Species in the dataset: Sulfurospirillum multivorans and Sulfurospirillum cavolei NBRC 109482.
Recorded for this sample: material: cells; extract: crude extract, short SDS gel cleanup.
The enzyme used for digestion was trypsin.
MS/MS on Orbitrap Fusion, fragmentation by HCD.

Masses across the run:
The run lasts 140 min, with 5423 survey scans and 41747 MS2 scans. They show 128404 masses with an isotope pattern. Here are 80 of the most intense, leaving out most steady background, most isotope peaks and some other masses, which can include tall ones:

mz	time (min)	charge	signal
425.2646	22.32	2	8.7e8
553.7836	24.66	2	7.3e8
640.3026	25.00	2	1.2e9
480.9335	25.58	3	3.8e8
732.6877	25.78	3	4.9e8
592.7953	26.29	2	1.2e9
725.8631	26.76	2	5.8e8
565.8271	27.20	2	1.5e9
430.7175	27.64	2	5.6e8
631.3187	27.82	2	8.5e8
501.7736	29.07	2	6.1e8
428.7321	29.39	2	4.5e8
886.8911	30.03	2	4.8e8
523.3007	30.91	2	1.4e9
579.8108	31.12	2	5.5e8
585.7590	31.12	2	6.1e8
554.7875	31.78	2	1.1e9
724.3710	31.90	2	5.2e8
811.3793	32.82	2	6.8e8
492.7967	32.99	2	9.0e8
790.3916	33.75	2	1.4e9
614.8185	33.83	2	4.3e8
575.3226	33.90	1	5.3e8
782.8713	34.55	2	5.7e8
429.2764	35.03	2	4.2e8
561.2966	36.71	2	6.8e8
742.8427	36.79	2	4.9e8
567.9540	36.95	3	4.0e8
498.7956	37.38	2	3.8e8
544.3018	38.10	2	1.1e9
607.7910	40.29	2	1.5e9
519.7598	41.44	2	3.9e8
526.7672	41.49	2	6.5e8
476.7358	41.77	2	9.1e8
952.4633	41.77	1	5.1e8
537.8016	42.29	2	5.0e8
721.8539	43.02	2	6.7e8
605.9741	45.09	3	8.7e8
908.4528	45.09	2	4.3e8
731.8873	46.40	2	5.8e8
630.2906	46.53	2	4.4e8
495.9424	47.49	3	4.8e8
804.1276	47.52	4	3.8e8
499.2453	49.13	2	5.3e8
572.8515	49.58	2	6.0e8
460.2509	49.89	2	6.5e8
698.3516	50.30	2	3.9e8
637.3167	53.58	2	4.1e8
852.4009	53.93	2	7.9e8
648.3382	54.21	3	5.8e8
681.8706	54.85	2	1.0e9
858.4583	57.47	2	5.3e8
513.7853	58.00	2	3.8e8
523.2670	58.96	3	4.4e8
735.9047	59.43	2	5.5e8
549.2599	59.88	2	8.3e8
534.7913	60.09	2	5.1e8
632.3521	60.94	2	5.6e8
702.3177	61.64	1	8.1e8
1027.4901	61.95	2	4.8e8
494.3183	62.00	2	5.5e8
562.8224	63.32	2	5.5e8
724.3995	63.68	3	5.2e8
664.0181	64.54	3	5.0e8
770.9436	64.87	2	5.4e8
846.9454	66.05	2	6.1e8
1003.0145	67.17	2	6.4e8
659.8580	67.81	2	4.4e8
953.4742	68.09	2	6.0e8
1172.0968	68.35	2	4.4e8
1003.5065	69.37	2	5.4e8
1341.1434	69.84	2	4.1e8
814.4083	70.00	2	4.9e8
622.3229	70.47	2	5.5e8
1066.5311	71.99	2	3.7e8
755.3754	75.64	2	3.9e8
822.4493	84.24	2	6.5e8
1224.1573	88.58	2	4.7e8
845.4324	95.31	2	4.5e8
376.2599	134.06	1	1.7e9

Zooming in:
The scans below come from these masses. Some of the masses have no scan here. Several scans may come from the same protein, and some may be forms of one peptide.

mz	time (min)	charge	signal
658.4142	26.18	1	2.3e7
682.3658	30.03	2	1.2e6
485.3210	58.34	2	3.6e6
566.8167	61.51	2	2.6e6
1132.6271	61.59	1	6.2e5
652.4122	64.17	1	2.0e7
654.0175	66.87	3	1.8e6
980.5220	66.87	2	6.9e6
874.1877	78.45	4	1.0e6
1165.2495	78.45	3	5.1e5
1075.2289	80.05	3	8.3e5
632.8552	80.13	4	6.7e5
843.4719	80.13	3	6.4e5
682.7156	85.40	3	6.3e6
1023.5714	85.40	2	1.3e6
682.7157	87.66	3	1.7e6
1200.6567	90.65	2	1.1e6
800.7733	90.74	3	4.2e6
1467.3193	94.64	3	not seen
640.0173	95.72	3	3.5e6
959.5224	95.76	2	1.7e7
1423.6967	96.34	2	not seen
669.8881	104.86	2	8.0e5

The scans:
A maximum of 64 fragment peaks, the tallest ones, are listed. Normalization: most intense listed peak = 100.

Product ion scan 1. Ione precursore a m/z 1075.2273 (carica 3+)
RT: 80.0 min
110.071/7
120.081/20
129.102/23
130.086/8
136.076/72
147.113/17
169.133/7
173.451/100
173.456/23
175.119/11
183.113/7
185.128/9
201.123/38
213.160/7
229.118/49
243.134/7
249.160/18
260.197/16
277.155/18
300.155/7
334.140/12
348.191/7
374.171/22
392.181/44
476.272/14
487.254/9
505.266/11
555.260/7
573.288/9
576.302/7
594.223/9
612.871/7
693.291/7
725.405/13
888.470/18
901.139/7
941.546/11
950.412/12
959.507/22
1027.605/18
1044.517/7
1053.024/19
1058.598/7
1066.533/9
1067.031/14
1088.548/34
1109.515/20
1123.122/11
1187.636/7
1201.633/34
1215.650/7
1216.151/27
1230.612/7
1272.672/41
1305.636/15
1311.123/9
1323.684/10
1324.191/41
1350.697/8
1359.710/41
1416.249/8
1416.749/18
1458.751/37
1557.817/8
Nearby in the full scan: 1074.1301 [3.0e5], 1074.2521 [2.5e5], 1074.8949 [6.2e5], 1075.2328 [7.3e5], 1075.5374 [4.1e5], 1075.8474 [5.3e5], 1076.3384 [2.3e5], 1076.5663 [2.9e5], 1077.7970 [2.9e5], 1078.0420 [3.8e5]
Match: EVYLATDGEEAYTLFVQ[Deamidated]HKPDLIITDIK isolated at M+1
Probability correct: 85%
Other contenders: other (confidence 15%)
Source protein: Two-component response regulator (SMUL_0621, A0AA86AJW8)
Fragment annotation: H immonium at 110.071; F immonium at 120.081; y1-18 at 129.102; y1-17 at 130.086; Y immonium at 136.076; y1 at 147.113; int. LA at 185.128; a2 at 201.123; b2 at 229.118; int. YL-28 at 249.160; y2 at 260.197; int. YL at 277.155; int. YLA at 348.191; b3-18 at 374.171; b3 at 392.181; y4 at 476.272; b4-18 at 487.254; b4 at 505.266; b5 at 576.302; y16(2+) at 941.546; y9 at 1027.605; y18(2+) at 1058.598; y19(2+) at 1123.122; y20(2+) at 1187.636; y21(2+) at 1216.151; y23(2+) at 1324.191; y24-18(2+) at 1350.697; y24(2+) at 1359.710; y25(2+) at 1416.249; y25(2+) iso1 at 1416.749

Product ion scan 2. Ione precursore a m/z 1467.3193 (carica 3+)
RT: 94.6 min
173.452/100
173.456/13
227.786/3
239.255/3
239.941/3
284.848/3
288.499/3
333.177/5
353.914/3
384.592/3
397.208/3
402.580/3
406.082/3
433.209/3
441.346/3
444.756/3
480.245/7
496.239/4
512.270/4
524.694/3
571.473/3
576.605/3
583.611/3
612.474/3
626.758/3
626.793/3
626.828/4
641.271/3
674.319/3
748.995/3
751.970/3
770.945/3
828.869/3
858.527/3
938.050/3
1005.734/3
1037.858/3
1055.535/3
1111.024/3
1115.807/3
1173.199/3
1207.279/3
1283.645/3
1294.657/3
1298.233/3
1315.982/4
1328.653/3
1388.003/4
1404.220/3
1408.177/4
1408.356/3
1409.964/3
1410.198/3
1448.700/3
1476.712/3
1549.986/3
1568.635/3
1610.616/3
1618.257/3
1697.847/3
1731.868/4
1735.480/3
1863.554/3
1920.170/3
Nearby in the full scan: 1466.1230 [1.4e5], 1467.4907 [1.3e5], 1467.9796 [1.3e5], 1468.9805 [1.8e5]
Match: no confident match

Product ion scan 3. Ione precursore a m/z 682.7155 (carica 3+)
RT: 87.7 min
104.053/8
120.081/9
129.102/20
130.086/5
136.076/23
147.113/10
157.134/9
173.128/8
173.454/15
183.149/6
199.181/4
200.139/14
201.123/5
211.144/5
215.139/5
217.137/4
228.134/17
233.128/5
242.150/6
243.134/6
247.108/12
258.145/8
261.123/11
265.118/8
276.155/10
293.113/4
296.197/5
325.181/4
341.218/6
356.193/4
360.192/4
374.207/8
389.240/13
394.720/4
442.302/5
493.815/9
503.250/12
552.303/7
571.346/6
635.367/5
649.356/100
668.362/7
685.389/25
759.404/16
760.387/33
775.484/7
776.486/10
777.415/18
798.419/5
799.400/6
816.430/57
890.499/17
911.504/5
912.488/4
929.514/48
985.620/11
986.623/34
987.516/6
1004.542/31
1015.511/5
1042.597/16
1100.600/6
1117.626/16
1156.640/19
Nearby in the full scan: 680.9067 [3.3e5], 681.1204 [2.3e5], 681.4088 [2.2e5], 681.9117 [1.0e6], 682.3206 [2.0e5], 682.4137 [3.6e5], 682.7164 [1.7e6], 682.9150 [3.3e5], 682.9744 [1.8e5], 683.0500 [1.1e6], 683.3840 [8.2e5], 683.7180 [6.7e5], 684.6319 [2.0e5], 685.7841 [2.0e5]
Match: KSILENMLLNIQPYLEK
Probability correct: 99%
Source protein: Beta sliding clamp (dnaN, A0AA86AKS2)
Fragment annotation: M immonium at 104.053; y1-18 at 129.102; y1-17 at 130.086; Y immonium at 136.076; y1 at 147.113; int. SI-28 at 173.128; int. LN-28 at 200.139; int. SI at 201.123; int. LE-28 at 215.139; int. LN at 228.134; int. PY-28 at 233.128; int. IQ at 242.150; int. LE at 243.134; y2-18 at 258.145; int. PY at 261.123; y2 at 276.155; y5(2+) at 325.181; int. LLN at 341.218; int. NIQ at 356.193; int. PYL at 374.207; y3 at 389.240; b4 at 442.302; int. PYLE at 503.250; y4 at 552.303; b5 at 571.346; b11(2+) at 635.367; y5 at 649.356; b6-17 at 668.362; b6 at 685.389; y6-18 at 759.404; y6-17 at 760.387; y6 at 777.415; b7-18 at 798.419; b7-17 at 799.400; b7 at 816.430; y7 at 890.499; b8-18 at 911.504; b8-17 at 912.488; b8 at 929.514; y8-17 at 987.516; y8 at 1004.542; b9 at 1042.597; y9-17 at 1100.600; y9 at 1117.626; b10 at 1156.640

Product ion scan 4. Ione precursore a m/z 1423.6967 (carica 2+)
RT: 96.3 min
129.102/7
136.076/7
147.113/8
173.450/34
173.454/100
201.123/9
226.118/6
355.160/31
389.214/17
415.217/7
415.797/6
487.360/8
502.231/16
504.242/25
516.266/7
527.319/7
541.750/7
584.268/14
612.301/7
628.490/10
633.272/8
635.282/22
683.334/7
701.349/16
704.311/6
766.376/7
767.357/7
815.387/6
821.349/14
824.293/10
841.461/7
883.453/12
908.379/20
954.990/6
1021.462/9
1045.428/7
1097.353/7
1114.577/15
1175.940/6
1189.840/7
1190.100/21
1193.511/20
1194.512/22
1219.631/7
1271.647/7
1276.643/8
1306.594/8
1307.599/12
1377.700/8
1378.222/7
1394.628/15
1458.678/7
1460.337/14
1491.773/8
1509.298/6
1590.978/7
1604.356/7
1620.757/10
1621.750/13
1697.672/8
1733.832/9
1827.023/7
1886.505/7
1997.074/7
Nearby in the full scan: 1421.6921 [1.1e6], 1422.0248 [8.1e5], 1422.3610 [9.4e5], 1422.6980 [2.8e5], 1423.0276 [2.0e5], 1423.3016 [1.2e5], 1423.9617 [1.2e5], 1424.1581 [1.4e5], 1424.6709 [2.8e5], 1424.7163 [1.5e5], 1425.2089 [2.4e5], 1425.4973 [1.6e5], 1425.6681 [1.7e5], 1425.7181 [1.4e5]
Match: no peptide assigned
A peptide near this m/z would explain some peaks: SLVDTNATVNVIVQSIGDISGEMNGNAK/2 at m/z 1423.72, with y1 at 147.113; b2 at 201.123; y4 at 389.214; b4 at 415.217; b5 at 516.266; b7 at 701.349; b11 at 1114.577

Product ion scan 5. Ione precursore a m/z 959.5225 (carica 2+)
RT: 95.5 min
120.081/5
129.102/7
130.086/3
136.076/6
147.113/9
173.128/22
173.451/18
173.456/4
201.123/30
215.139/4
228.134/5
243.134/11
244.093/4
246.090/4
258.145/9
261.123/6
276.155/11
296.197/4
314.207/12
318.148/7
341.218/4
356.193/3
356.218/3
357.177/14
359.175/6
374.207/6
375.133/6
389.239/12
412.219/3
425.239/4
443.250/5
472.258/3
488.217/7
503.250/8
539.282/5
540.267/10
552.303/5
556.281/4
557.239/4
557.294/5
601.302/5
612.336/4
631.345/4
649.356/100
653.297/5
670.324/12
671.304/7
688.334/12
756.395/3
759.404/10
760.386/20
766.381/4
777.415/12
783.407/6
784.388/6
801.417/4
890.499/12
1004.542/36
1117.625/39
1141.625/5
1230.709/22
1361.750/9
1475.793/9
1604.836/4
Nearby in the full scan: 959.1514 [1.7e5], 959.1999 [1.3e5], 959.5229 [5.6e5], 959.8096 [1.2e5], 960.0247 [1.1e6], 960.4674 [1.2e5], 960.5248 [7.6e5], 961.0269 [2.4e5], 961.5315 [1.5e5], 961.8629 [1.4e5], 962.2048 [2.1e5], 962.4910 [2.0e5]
Against scan 3, this peptide measures about 128.09 Da lighter. Shared peaks include that scan's y2, y3, y4, y5, y6, y7, y8 and y9. Moved by the same mass: that scan's b4 to 314.207 (b3 here), b5 to 443.250 (b4 here), b6 to 557.294 (b5 here), b7 to 688.334 (b6 here), b8 to 801.417 (b7 here).
Match: SILENMLLNIQPYLEK
Probability correct: 99%
Source protein: Beta sliding clamp (dnaN, A0AA86AKS2)
Fragment annotation: y1-18 at 129.102; y1-17 at 130.086; Y immonium at 136.076; y1 at 147.113; a2 at 173.128; b2 at 201.123; int. LE-28 at 215.139; int. LN at 228.134; int. LE at 243.134; int. EN at 244.093; int. NM at 246.090; y2-18 at 258.145; int. PY at 261.123; y2 at 276.155; b3-18 at 296.197; b3 at 314.207; int. LLN at 341.218; int. NIQ at 356.193; int. ILE at 356.218; int. LEN at 357.177; int. NML at 359.175; int. PYL at 374.207; int. ENM at 375.133; y3 at 389.239; b4-18 at 425.239; b4 at 443.250; int. NMLL at 472.258; int. LENM at 488.217; int. PYLE at 503.250; b5-18 at 539.282; b5-17 at 540.267; y4 at 552.303; b5 at 557.294; y5-18 at 631.345; y5 at 649.356; b6-18 at 670.324; b6-17 at 671.304; b6 at 688.334; y6-18 at 759.404; y6-17 at 760.386; y6 at 777.415; b7-18 at 783.407; b7-17 at 784.388; b7 at 801.417; y7 at 890.499; y8 at 1004.542; y9 at 1117.625; b10 at 1141.625; y10 at 1230.709; y11 at 1361.750; y12 at 1475.793; y13 at 1604.836

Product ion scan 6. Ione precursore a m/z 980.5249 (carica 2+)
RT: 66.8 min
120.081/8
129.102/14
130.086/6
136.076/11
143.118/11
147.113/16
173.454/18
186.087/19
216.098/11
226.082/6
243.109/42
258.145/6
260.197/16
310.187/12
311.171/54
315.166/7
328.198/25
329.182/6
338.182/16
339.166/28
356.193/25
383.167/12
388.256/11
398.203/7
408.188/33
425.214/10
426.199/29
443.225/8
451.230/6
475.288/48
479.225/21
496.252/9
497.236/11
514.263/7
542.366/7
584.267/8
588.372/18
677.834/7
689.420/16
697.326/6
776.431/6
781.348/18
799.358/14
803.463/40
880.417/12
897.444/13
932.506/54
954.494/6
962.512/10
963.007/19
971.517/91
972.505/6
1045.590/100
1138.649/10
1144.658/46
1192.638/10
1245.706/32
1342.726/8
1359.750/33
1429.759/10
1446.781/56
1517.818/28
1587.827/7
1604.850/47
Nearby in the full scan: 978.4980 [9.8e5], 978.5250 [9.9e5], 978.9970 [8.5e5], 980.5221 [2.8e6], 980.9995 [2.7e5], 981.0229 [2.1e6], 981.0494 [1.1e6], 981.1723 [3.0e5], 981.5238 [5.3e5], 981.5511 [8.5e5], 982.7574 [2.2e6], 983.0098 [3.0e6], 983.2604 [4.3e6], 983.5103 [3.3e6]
Match: QGGISASNTVLENTLSQLK
Probability correct: 99%
Source protein: Signal-transduction sensor protein (SMUL_0506, A0AA86AJE3)
Fragment annotation: y1-18 at 129.102; y1-17 at 130.086; y1 at 147.113; b2 at 186.087; int. NT at 216.098; b3-17 at 226.082; b3 at 243.109; int. GIS at 258.145; y2 at 260.197; int. NTL-18 at 311.171; int. NTV at 315.166; a4 at 328.198; int. NTL at 329.182; b4-18 at 338.182; b4-17 at 339.166; b4 at 356.193; y3 at 388.256; b5-18 at 425.214; b5-17 at 426.199; b5 at 443.225; y4 at 475.288; b6-18 at 496.252; b6-17 at 497.236; b6 at 514.263; b7-17 at 584.267; y5 at 588.372; y6 at 689.420; b8-18 at 697.326; b9-17 at 799.358; y7 at 803.463; b10-18 at 897.444; y8 at 932.506; p-18(2+) at 971.517; y9 at 1045.590; y10 at 1144.658; y11 at 1245.706; y12-17 at 1342.726; y12 at 1359.750; y13-17 at 1429.759; y13 at 1446.781; y14 at 1517.818; y15-17 at 1587.827; y15 at 1604.850

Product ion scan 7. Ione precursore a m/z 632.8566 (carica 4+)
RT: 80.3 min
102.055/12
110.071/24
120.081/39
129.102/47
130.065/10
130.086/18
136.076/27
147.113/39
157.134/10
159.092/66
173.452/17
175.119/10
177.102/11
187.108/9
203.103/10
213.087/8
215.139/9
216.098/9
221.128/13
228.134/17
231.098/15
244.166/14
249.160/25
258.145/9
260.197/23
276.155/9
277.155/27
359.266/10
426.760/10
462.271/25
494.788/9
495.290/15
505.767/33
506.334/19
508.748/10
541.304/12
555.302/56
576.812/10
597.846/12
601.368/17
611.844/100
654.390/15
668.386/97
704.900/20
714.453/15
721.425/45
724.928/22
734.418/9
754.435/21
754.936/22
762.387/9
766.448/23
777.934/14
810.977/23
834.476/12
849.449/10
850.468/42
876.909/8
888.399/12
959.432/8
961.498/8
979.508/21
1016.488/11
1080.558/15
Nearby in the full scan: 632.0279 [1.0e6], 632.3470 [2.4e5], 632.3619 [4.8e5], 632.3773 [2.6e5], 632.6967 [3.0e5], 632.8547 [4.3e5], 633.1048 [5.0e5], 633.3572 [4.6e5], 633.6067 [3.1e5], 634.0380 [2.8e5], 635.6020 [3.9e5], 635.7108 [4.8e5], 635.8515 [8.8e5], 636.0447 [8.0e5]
Match: KDLSQITSHVLLITEESQFVIK
Probability correct: 99%
Source protein: Beta sliding clamp (dnaN, A0AA86AKS2)
Fragment annotation: E immonium at 102.055; H immonium at 110.071; F immonium at 120.081; y1-18 at 129.102; y1-17 at 130.086; y1 at 147.113; int. TE-28 at 203.103; int. TE-18 at 213.087; int. IT at 215.139; int. SQ at 216.098; int. TE at 231.098; y2 at 260.197; y3 at 359.266; b9(2+) at 505.767; y4 at 506.334; b10(2+) at 555.302; b11(2+) at 611.844; b12(2+) at 668.386; y6 at 721.425; b13(2+) at 724.928; b14-18(2+) at 766.448; y7 at 850.468; y8-18 at 961.498; y8 at 979.508; y9 at 1080.558

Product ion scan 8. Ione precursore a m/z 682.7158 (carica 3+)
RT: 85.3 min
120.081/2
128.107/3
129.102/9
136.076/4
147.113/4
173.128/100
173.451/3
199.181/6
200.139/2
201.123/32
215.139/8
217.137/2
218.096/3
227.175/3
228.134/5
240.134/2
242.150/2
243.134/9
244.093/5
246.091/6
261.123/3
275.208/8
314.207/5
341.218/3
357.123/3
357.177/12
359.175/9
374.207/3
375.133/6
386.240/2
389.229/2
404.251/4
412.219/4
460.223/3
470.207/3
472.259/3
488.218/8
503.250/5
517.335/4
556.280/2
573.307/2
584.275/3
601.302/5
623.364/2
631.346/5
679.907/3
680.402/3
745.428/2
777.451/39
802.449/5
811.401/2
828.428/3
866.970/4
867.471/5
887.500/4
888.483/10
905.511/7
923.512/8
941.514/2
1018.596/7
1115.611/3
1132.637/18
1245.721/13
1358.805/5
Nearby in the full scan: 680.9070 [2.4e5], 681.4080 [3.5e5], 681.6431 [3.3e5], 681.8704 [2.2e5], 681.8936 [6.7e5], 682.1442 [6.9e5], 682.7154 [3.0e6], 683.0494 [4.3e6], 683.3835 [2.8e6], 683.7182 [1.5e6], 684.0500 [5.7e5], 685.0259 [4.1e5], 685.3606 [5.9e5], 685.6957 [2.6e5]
Relative to scan 5, the neutral mass is about 128.10 Da heavier. The peaks in common include scan 5's b2, b3 and y1. Shifted by that mass: scan 5's y2 to 404.251 (y3 here), y3 to 517.335 (y4 here), y4 to 680.402 (y5 here), y5 to 777.451 (y6 here), y6 to 905.511 (y7 here).
Match: SILENMLLNIQPYLEKK
Probability correct: 99%
Source protein: Beta sliding clamp (dnaN, A0AA86AKS2)
Fragment annotation: y1-18 at 129.102; Y immonium at 136.076; y1 at 147.113; a2 at 173.128; int. IL-28 at 199.181; int. LN-28 at 200.139; b2 at 201.123; int. LE-28 at 215.139; int. NM-28 at 218.096; int. IL at 227.175; int. LN at 228.134; int. IQ at 242.150; int. LE at 243.134; int. EN at 244.093; int. NM at 246.091; int. PY at 261.123; y2 at 275.208; b3 at 314.207; int. LLN at 341.218; int. ENM-18 at 357.123; int. LEN at 357.177; int. NML at 359.175; int. PYL at 374.207; int. ENM at 375.133; y3-18 at 386.240; y6(2+) at 389.229; y3 at 404.251; int. NMLL at 472.259; int. LENM at 488.218; int. PYLE at 503.250; y4 at 517.335; y10(2+) at 623.364; int. PYLEK at 631.346; y11(2+) at 679.907; y5 at 680.402; y12(2+) at 745.428; y6 at 777.451; y13(2+) at 802.449; y14(2+) at 866.970; y14(2+) iso1 at 867.471; y7-18 at 887.500; y7-17 at 888.483; y7 at 905.511; y15(2+) at 923.512; b16-18(2+) at 941.514; y8 at 1018.596; y9-17 at 1115.611; y9 at 1132.637; y10 at 1245.721; y11 at 1358.805

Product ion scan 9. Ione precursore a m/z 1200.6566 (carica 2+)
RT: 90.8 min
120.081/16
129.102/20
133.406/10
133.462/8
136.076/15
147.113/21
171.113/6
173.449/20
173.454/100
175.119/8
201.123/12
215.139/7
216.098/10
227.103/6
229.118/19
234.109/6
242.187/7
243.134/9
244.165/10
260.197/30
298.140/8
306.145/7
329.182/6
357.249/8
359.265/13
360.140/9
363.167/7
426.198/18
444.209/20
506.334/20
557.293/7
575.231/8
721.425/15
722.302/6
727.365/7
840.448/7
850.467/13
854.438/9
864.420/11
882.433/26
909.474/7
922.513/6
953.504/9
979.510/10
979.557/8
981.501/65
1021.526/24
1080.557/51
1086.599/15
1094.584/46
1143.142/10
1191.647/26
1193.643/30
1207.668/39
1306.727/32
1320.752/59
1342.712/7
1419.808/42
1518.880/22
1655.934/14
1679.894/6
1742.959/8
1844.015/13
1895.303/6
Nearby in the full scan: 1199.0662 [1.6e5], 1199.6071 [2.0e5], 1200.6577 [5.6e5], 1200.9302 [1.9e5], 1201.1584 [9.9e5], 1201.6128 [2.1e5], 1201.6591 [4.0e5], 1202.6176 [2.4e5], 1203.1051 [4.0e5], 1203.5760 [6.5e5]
Relative to scan 7, the neutral mass is about 128.10 Da lighter. The peaks in common include that scan's y1, y2, y3, y4, y6, y7, y8 and y9.
Match: DLSQITSHVLLITEESQFVIK
Probability correct: 99%
Source protein: Beta sliding clamp (dnaN, A0AA86AKS2)
Fragment annotation: F immonium at 120.081; y1-18 at 129.102; y1 at 147.113; a2 at 201.123; int. IT at 215.139; int. SQ at 216.098; b2 at 229.118; y2-18 at 242.187; y2 at 260.197; b3-18 at 298.140; int. LSQ at 329.182; y3 at 359.265; int. TEE at 360.140; int. SQF at 363.167; b4-18 at 426.198; b4 at 444.209; y4 at 506.334; b5 at 557.293; y6 at 721.425; b7-18 at 727.365; b15(2+) at 840.448; y7 at 850.467; a8 at 854.438; b8-18 at 864.420; b8 at 882.433; y16(2+) at 922.513; a9 at 953.504; y8 at 979.510; b9 at 981.501; b18(2+) at 1021.526; y9 at 1080.557; y19(2+) at 1086.599; b10 at 1094.584; y20(2+) at 1143.142; p-18(2+) at 1191.647; y10 at 1193.643; b11 at 1207.668; y11 at 1306.727; b12 at 1320.752; y12 at 1419.808; y13 at 1518.880; y14 at 1655.934; b15 at 1679.894; y15 at 1742.959; y16 at 1844.015

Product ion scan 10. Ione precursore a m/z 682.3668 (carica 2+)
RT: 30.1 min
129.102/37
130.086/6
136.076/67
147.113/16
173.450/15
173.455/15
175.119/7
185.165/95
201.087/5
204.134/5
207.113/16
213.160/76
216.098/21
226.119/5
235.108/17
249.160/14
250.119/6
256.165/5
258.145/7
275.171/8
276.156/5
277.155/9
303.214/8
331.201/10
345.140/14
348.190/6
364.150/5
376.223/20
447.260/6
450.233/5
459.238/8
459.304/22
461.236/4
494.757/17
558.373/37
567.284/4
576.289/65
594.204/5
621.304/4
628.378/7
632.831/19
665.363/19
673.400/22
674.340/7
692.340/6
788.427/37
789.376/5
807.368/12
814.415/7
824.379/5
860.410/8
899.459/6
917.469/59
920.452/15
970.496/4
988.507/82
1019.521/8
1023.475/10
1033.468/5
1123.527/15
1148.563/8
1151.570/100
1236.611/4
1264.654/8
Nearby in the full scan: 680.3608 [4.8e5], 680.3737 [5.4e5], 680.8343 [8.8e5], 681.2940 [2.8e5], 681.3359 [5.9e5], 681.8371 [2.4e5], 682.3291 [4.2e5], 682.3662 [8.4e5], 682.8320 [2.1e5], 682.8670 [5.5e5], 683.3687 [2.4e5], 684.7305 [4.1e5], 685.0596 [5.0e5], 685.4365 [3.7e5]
Match: VLYAEDDVGVRK
Probability correct: 99%
Source protein: Two-component response regulator (SMUL_0621, A0AA86AJW8)
Fragment annotation: y1-18 at 129.102; y1-17 at 130.086; Y immonium at 136.076; y1 at 147.113; a2 at 185.165; int. AE at 201.087; int. YA-28 at 207.113; b2 at 213.160; int. YA at 235.108; int. LY-28 at 249.160; int. VGV at 256.165; int. LY at 277.155; y2 at 303.214; int. LYA at 348.190; int. YAE at 364.150; b3 at 376.223; b4 at 447.260; y8-18(2+) at 450.233; y8(2+) at 459.238; y4 at 459.304; y9(2+) at 494.757; y5 at 558.373; y10-18(2+) at 567.284; y10(2+) at 576.289; y11(2+) at 632.831; y6 at 673.400; y7 at 788.427; y8-18 at 899.459; y8 at 917.469; y9-18 at 970.496; y9 at 988.507; y10 at 1151.570; y11 at 1264.654

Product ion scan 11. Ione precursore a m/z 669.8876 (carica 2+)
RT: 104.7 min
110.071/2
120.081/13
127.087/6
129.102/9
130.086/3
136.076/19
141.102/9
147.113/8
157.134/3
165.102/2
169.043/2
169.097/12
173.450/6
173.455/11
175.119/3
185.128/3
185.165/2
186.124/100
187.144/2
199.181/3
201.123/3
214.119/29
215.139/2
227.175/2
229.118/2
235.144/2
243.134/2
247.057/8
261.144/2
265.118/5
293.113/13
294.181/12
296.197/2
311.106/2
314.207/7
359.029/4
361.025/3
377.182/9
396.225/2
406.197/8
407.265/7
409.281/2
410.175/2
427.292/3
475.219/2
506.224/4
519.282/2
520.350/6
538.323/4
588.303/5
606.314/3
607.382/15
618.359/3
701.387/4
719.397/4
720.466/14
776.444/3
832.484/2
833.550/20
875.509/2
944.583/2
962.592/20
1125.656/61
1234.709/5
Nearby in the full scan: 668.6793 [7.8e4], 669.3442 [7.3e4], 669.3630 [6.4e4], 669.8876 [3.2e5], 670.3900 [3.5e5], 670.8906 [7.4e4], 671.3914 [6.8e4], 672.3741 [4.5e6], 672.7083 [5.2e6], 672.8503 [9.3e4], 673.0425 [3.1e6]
Match: NVYELLSLLFK
Probability correct: 99%
Source protein: Two-component response regulator (SMUL_0621, A0AA86AJW8)
Fragment annotation: F immonium at 120.081; y1-18 at 129.102; y1-17 at 130.086; Y immonium at 136.076; y1 at 147.113; a2 at 186.124; int. LL-28 at 199.181; int. LS at 201.123; b2 at 214.119; int. EL-28 at 215.139; int. LL at 227.175; int. EL at 243.134; int. YE-28 at 265.118; int. YE at 293.113; y2 at 294.181; int. LLS-18 at 296.197; int. LLS at 314.207; b3 at 377.182; int. YEL at 406.197; y3 at 407.265; int. LLSL at 427.292; b4 at 506.224; int. YELL at 519.282; y4 at 520.350; y5 at 607.382; y6 at 720.466; y7 at 833.550; y8-18 at 944.583; y8 at 962.592; y9 at 1125.656

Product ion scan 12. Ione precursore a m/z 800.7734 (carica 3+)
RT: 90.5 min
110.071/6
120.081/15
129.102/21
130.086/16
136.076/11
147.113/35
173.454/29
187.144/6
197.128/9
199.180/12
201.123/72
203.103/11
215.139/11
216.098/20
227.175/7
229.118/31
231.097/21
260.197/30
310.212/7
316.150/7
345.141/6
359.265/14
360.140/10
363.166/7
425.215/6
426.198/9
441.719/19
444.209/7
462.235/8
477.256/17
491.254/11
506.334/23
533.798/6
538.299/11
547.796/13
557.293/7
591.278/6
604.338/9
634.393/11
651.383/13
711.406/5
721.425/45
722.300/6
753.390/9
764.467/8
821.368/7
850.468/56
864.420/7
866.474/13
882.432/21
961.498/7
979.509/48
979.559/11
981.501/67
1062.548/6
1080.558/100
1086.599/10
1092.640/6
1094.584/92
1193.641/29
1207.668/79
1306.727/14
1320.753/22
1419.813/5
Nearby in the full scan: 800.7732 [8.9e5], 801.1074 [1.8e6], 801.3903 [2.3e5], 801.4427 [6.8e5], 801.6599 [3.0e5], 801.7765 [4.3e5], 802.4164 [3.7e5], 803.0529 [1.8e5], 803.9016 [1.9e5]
The same neutral mass as scan 9, at another charge and at about the same time. Recurring here: scan 9's y6, y7, y8, y9, y10, y11, y12 and y19(2+).
Match: DLSQITSHVLLITEESQFVIK
Probability correct: 99%
Source protein: Beta sliding clamp (dnaN, A0AA86AKS2)
Fragment annotation: H immonium at 110.071; F immonium at 120.081; y1-18 at 129.102; y1-17 at 130.086; y1 at 147.113; int. IT-28 at 187.144; int. IT-18 at 197.128; int. LL-28 at 199.180; a2 at 201.123; int. TE-28 at 203.103; int. IT at 215.139; int. SQ at 216.098; int. LL at 227.175; b2 at 229.118; int. TE at 231.097; y2 at 260.197; b3 at 316.150; int. ESQ at 345.141; y3 at 359.265; int. TEE at 360.140; int. SQF at 363.166; int. TSHV at 425.215; b4-18 at 426.198; b8(2+) at 441.719; b4 at 444.209; int. SQFV at 462.235; b9(2+) at 491.254; y4 at 506.334; b10(2+) at 547.796; b5 at 557.293; b11(2+) at 604.338; y5 at 634.393; b13(2+) at 711.406; y6 at 721.425; y7 at 850.468; b8-18 at 864.420; b8 at 882.432; y8-18 at 961.498; y8 at 979.509; b9 at 981.501; y9-18 at 1062.548; y9 at 1080.558; y19(2+) at 1086.599; b10 at 1094.584; y10 at 1193.641; b11 at 1207.668; y11 at 1306.727; b12 at 1320.753; y12 at 1419.813

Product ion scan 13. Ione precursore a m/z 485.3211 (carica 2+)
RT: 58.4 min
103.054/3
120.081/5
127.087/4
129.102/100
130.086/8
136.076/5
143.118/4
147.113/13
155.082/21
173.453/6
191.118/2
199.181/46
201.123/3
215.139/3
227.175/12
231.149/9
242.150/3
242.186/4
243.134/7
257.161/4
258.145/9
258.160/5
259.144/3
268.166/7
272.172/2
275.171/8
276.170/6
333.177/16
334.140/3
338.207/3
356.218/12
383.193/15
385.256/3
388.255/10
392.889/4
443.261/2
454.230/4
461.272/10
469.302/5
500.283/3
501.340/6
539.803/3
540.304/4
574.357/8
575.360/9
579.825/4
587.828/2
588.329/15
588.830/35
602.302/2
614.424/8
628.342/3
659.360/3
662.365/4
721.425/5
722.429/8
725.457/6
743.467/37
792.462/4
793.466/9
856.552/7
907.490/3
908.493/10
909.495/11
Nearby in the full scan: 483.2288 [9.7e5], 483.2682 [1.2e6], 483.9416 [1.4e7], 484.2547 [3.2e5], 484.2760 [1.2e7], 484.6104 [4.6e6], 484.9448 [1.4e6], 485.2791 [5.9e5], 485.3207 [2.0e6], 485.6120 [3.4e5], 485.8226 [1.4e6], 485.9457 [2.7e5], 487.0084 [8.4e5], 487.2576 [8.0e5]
Match: LIELLLQK
Probability correct: 99%
Source protein: Two-component response regulator (SMUL_0621, A0AA86AJW8)
Fragment annotation: y1-18 at 129.102; y1-17 at 130.086; y1 at 147.113; a2 at 199.181; b2 at 227.175; y2-18 at 257.161; y2-17 at 258.145; y2 at 275.171; b3-18 at 338.207; b3 at 356.218; y3 at 388.255; b4 at 469.302; y4 at 501.340; y5 at 614.424; y6-18 at 725.457; y6 at 743.467; y7 at 856.552
Further peaks fit a co-eluting peptide: KFPGLDAFLKGEK/3 at m/z 483.94, with b2 at 276.170; y3 at 333.177; y4 at 461.272; y5 at 574.357; y6 at 721.425; y7 at 792.462; y8 at 907.490

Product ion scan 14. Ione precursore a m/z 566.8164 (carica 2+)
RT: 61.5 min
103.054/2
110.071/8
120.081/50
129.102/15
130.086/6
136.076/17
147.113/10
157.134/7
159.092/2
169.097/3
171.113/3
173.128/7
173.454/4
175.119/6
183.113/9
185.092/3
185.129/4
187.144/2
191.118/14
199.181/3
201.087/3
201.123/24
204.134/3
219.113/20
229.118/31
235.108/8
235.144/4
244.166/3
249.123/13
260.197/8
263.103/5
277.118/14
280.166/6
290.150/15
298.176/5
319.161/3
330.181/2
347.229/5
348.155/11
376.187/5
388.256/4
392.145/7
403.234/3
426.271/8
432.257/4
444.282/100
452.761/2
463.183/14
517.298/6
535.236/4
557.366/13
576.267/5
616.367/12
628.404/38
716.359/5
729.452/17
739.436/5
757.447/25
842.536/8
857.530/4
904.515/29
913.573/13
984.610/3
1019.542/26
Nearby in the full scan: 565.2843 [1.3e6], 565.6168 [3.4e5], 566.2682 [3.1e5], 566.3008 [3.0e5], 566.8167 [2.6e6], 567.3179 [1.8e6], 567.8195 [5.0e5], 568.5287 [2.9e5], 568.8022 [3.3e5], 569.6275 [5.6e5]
Match: IDFEAIPSLK
Probability correct: 99%
Source protein: RecO domain-containing protein (SMUL_0700, A0AA86AK70)
Fragment annotation: F immonium at 120.081; y1-18 at 129.102; y1-17 at 130.086; y1 at 147.113; int. AI-28 at 157.134; int. PS at 185.092; int. AI at 185.129; int. EA at 201.087; a2 at 201.123; b2 at 229.118; int. DF-28 at 235.108; int. FE-28 at 249.123; y2 at 260.197; int. DF at 263.103; int. FE at 277.118; int. IPS-18 at 280.166; int. IPS at 298.176; y3 at 347.229; int. FEA at 348.155; b3 at 376.187; int. DFE at 392.145; y4-18 at 426.271; y4 at 444.282; y8(2+) at 452.761; int. DFEA at 463.183; y5 at 557.366; b5 at 576.267; y6 at 628.404; y7-18 at 739.436; y7 at 757.447; y8 at 904.515; y9 at 1019.542

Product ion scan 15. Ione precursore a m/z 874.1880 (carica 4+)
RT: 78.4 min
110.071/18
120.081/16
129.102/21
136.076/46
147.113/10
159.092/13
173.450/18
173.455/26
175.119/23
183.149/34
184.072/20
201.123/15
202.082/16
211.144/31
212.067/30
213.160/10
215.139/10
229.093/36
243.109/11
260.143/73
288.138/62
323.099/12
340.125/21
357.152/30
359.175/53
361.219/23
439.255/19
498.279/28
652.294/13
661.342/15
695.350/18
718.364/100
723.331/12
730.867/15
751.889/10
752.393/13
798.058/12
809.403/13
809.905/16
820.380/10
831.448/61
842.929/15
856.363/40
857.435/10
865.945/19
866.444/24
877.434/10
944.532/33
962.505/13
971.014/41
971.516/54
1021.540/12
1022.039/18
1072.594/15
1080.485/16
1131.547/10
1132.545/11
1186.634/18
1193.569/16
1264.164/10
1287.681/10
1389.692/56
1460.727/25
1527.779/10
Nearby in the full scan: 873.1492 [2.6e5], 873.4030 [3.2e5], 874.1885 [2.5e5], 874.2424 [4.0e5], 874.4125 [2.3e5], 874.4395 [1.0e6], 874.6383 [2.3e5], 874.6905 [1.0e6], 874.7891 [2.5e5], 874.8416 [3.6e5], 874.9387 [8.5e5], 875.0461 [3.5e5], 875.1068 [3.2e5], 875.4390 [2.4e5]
Match: NNQYYWVHAYITPIIDTNTNQLIGYHSVR
Probability correct: 99%
Source protein: Signal-transduction sensor protein (SMUL_0506, A0AA86AJE3)
Fragment annotation: H immonium at 110.071; Y immonium at 136.076; W immonium at 159.092; y1 at 175.119; int. PI-28 at 183.149; int. PI at 211.144; b2-17 at 212.067; int. IT at 215.139; b2 at 229.093; int. NQ at 243.109; b3-17 at 340.125; b3 at 357.152; y3 at 361.219; int. PIID at 439.255; y4 at 498.279; y5 at 661.342; y6 at 718.364; y13(2+) at 751.889; y13(2+) iso1 at 752.393; y14(2+) at 809.403; y14(2+) iso1 at 809.905; y7 at 831.448; y15-17(2+) at 857.435; y15(2+) at 865.945; y15(2+) iso1 at 866.444; y8 at 944.532; y17-17(2+) at 962.505; y17(2+) at 971.014; y17(2+) iso1 at 971.516; y18(2+) at 1021.540; y18(2+) iso1 at 1022.039; y9 at 1072.594; y10 at 1186.634; y11 at 1287.681

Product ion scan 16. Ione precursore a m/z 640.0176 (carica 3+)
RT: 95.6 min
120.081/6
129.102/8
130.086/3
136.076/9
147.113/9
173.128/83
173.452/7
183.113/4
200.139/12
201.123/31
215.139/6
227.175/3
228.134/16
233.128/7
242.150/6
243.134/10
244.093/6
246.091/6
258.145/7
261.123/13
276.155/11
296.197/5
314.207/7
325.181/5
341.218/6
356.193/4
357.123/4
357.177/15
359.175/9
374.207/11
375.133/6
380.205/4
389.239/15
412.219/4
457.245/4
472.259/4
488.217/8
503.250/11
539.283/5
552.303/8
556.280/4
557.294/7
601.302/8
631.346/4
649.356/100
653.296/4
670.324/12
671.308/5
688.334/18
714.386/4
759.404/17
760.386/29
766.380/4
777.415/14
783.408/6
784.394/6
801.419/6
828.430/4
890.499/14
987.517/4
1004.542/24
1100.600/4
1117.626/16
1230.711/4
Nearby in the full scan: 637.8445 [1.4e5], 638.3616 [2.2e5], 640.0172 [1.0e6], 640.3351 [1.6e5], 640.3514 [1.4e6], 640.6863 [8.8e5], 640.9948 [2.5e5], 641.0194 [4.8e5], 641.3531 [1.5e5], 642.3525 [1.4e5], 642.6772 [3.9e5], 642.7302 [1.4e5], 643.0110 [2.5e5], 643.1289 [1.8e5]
The same neutral mass as scan 5, at another charge and at about the same time. The peaks in common include scan 5's y3, y4, y5, y6, y7, y8, y9 and y10.
Match: SILENMLLNIQPYLEK
Probability correct: 99%
Source protein: Beta sliding clamp (dnaN, A0AA86AKS2)
Fragment annotation: y1-18 at 129.102; y1-17 at 130.086; Y immonium at 136.076; y1 at 147.113; a2 at 173.128; b2-18 at 183.113; int. LN-28 at 200.139; b2 at 201.123; int. LE-28 at 215.139; int. IL at 227.175; int. LN at 228.134; int. PY-28 at 233.128; int. IQ at 242.150; int. LE at 243.134; int. EN at 244.093; int. NM at 246.091; y2-18 at 258.145; int. PY at 261.123; y2 at 276.155; b3-18 at 296.197; b3 at 314.207; y5(2+) at 325.181; int. LLN at 341.218; int. NIQ at 356.193; int. ENM-18 at 357.123; int. LEN at 357.177; int. NML at 359.175; int. PYL at 374.207; int. ENM at 375.133; y6-18(2+) at 380.205; y3 at 389.239; int. NMLL at 472.259; int. LENM at 488.217; int. PYLE at 503.250; b5-18 at 539.283; y4 at 552.303; b5 at 557.294; y5-18 at 631.346; y5 at 649.356; b6-18 at 670.324; b6-17 at 671.308; b6 at 688.334; y6-18 at 759.404; y6-17 at 760.386; y6 at 777.415; b7-18 at 783.408; b7-17 at 784.394; b7 at 801.419; y7 at 890.499; y8-17 at 987.517; y8 at 1004.542; y9-17 at 1100.600; y9 at 1117.626; y10 at 1230.711

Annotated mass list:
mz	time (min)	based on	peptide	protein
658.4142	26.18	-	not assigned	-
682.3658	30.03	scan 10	VLYAEDDVGVRK	Two-component response regulator (A0AA86AJW8)
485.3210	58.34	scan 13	LIELLLQK	Two-component response regulator (A0AA86AJW8)
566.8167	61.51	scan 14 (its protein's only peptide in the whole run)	IDFEAIPSLK	RecO domain-containing protein (A0AA86AK70) (rests on one peptide)
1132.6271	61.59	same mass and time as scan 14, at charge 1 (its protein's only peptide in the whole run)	IDFEAIPSLK	RecO domain-containing protein (A0AA86AK70) (rests on one peptide)
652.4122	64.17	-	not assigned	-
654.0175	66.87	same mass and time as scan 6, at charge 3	QGGISASNTVLENTLSQLK	Signal-transduction sensor protein (A0AA86AJE3)
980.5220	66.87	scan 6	QGGISASNTVLENTLSQLK	Signal-transduction sensor protein (A0AA86AJE3)
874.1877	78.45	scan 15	NNQYYWVHAYITPIIDTNTNQLIGYHSVR	Signal-transduction sensor protein (A0AA86AJE3)
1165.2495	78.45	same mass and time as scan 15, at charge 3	NNQYYWVHAYITPIIDTNTNQLIGYHSVR	Signal-transduction sensor protein (A0AA86AJE3)
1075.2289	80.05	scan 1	EVYLATDGEEAYTLFVQ[Deamidated]HKPDLIITDIK isolated at M+1	Two-component response regulator (A0AA86AJW8)
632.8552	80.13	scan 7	KDLSQITSHVLLITEESQFVIK	dnaN
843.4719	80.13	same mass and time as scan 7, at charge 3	KDLSQITSHVLLITEESQFVIK	dnaN
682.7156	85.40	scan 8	SILENMLLNIQPYLEKK	dnaN
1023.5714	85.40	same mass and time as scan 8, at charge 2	SILENMLLNIQPYLEKK	dnaN
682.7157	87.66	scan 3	KSILENMLLNIQPYLEK	dnaN
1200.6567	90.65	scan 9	DLSQITSHVLLITEESQFVIK	dnaN
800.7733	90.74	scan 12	DLSQITSHVLLITEESQFVIK	dnaN
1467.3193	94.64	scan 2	not assigned	-
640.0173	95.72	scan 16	SILENMLLNIQPYLEK	dnaN
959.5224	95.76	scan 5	SILENMLLNIQPYLEK	dnaN
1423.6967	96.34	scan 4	not assigned	-
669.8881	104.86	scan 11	NVYELLSLLFK	Two-component response regulator (A0AA86AJW8)

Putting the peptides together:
- Scans 1, 10, 11 and 13: 4 peptides of Two-component response regulator (SMUL_0621, A0AA86AJW8). These scans cover residues 14-64 and 167-174 of its 224 residues.
- Scans 3, 5, 7, 8, 9, 12 and 16: 5 peptides of Beta sliding clamp (dnaN, A0AA86AKS2). These scans cover residues 7-45 of its 355 residues.
- Scans 6 and 15: 2 peptides of Signal-transduction sensor protein (SMUL_0506, A0AA86AJE3). These scans cover residues 87-115 and 139-157 of its 168 residues.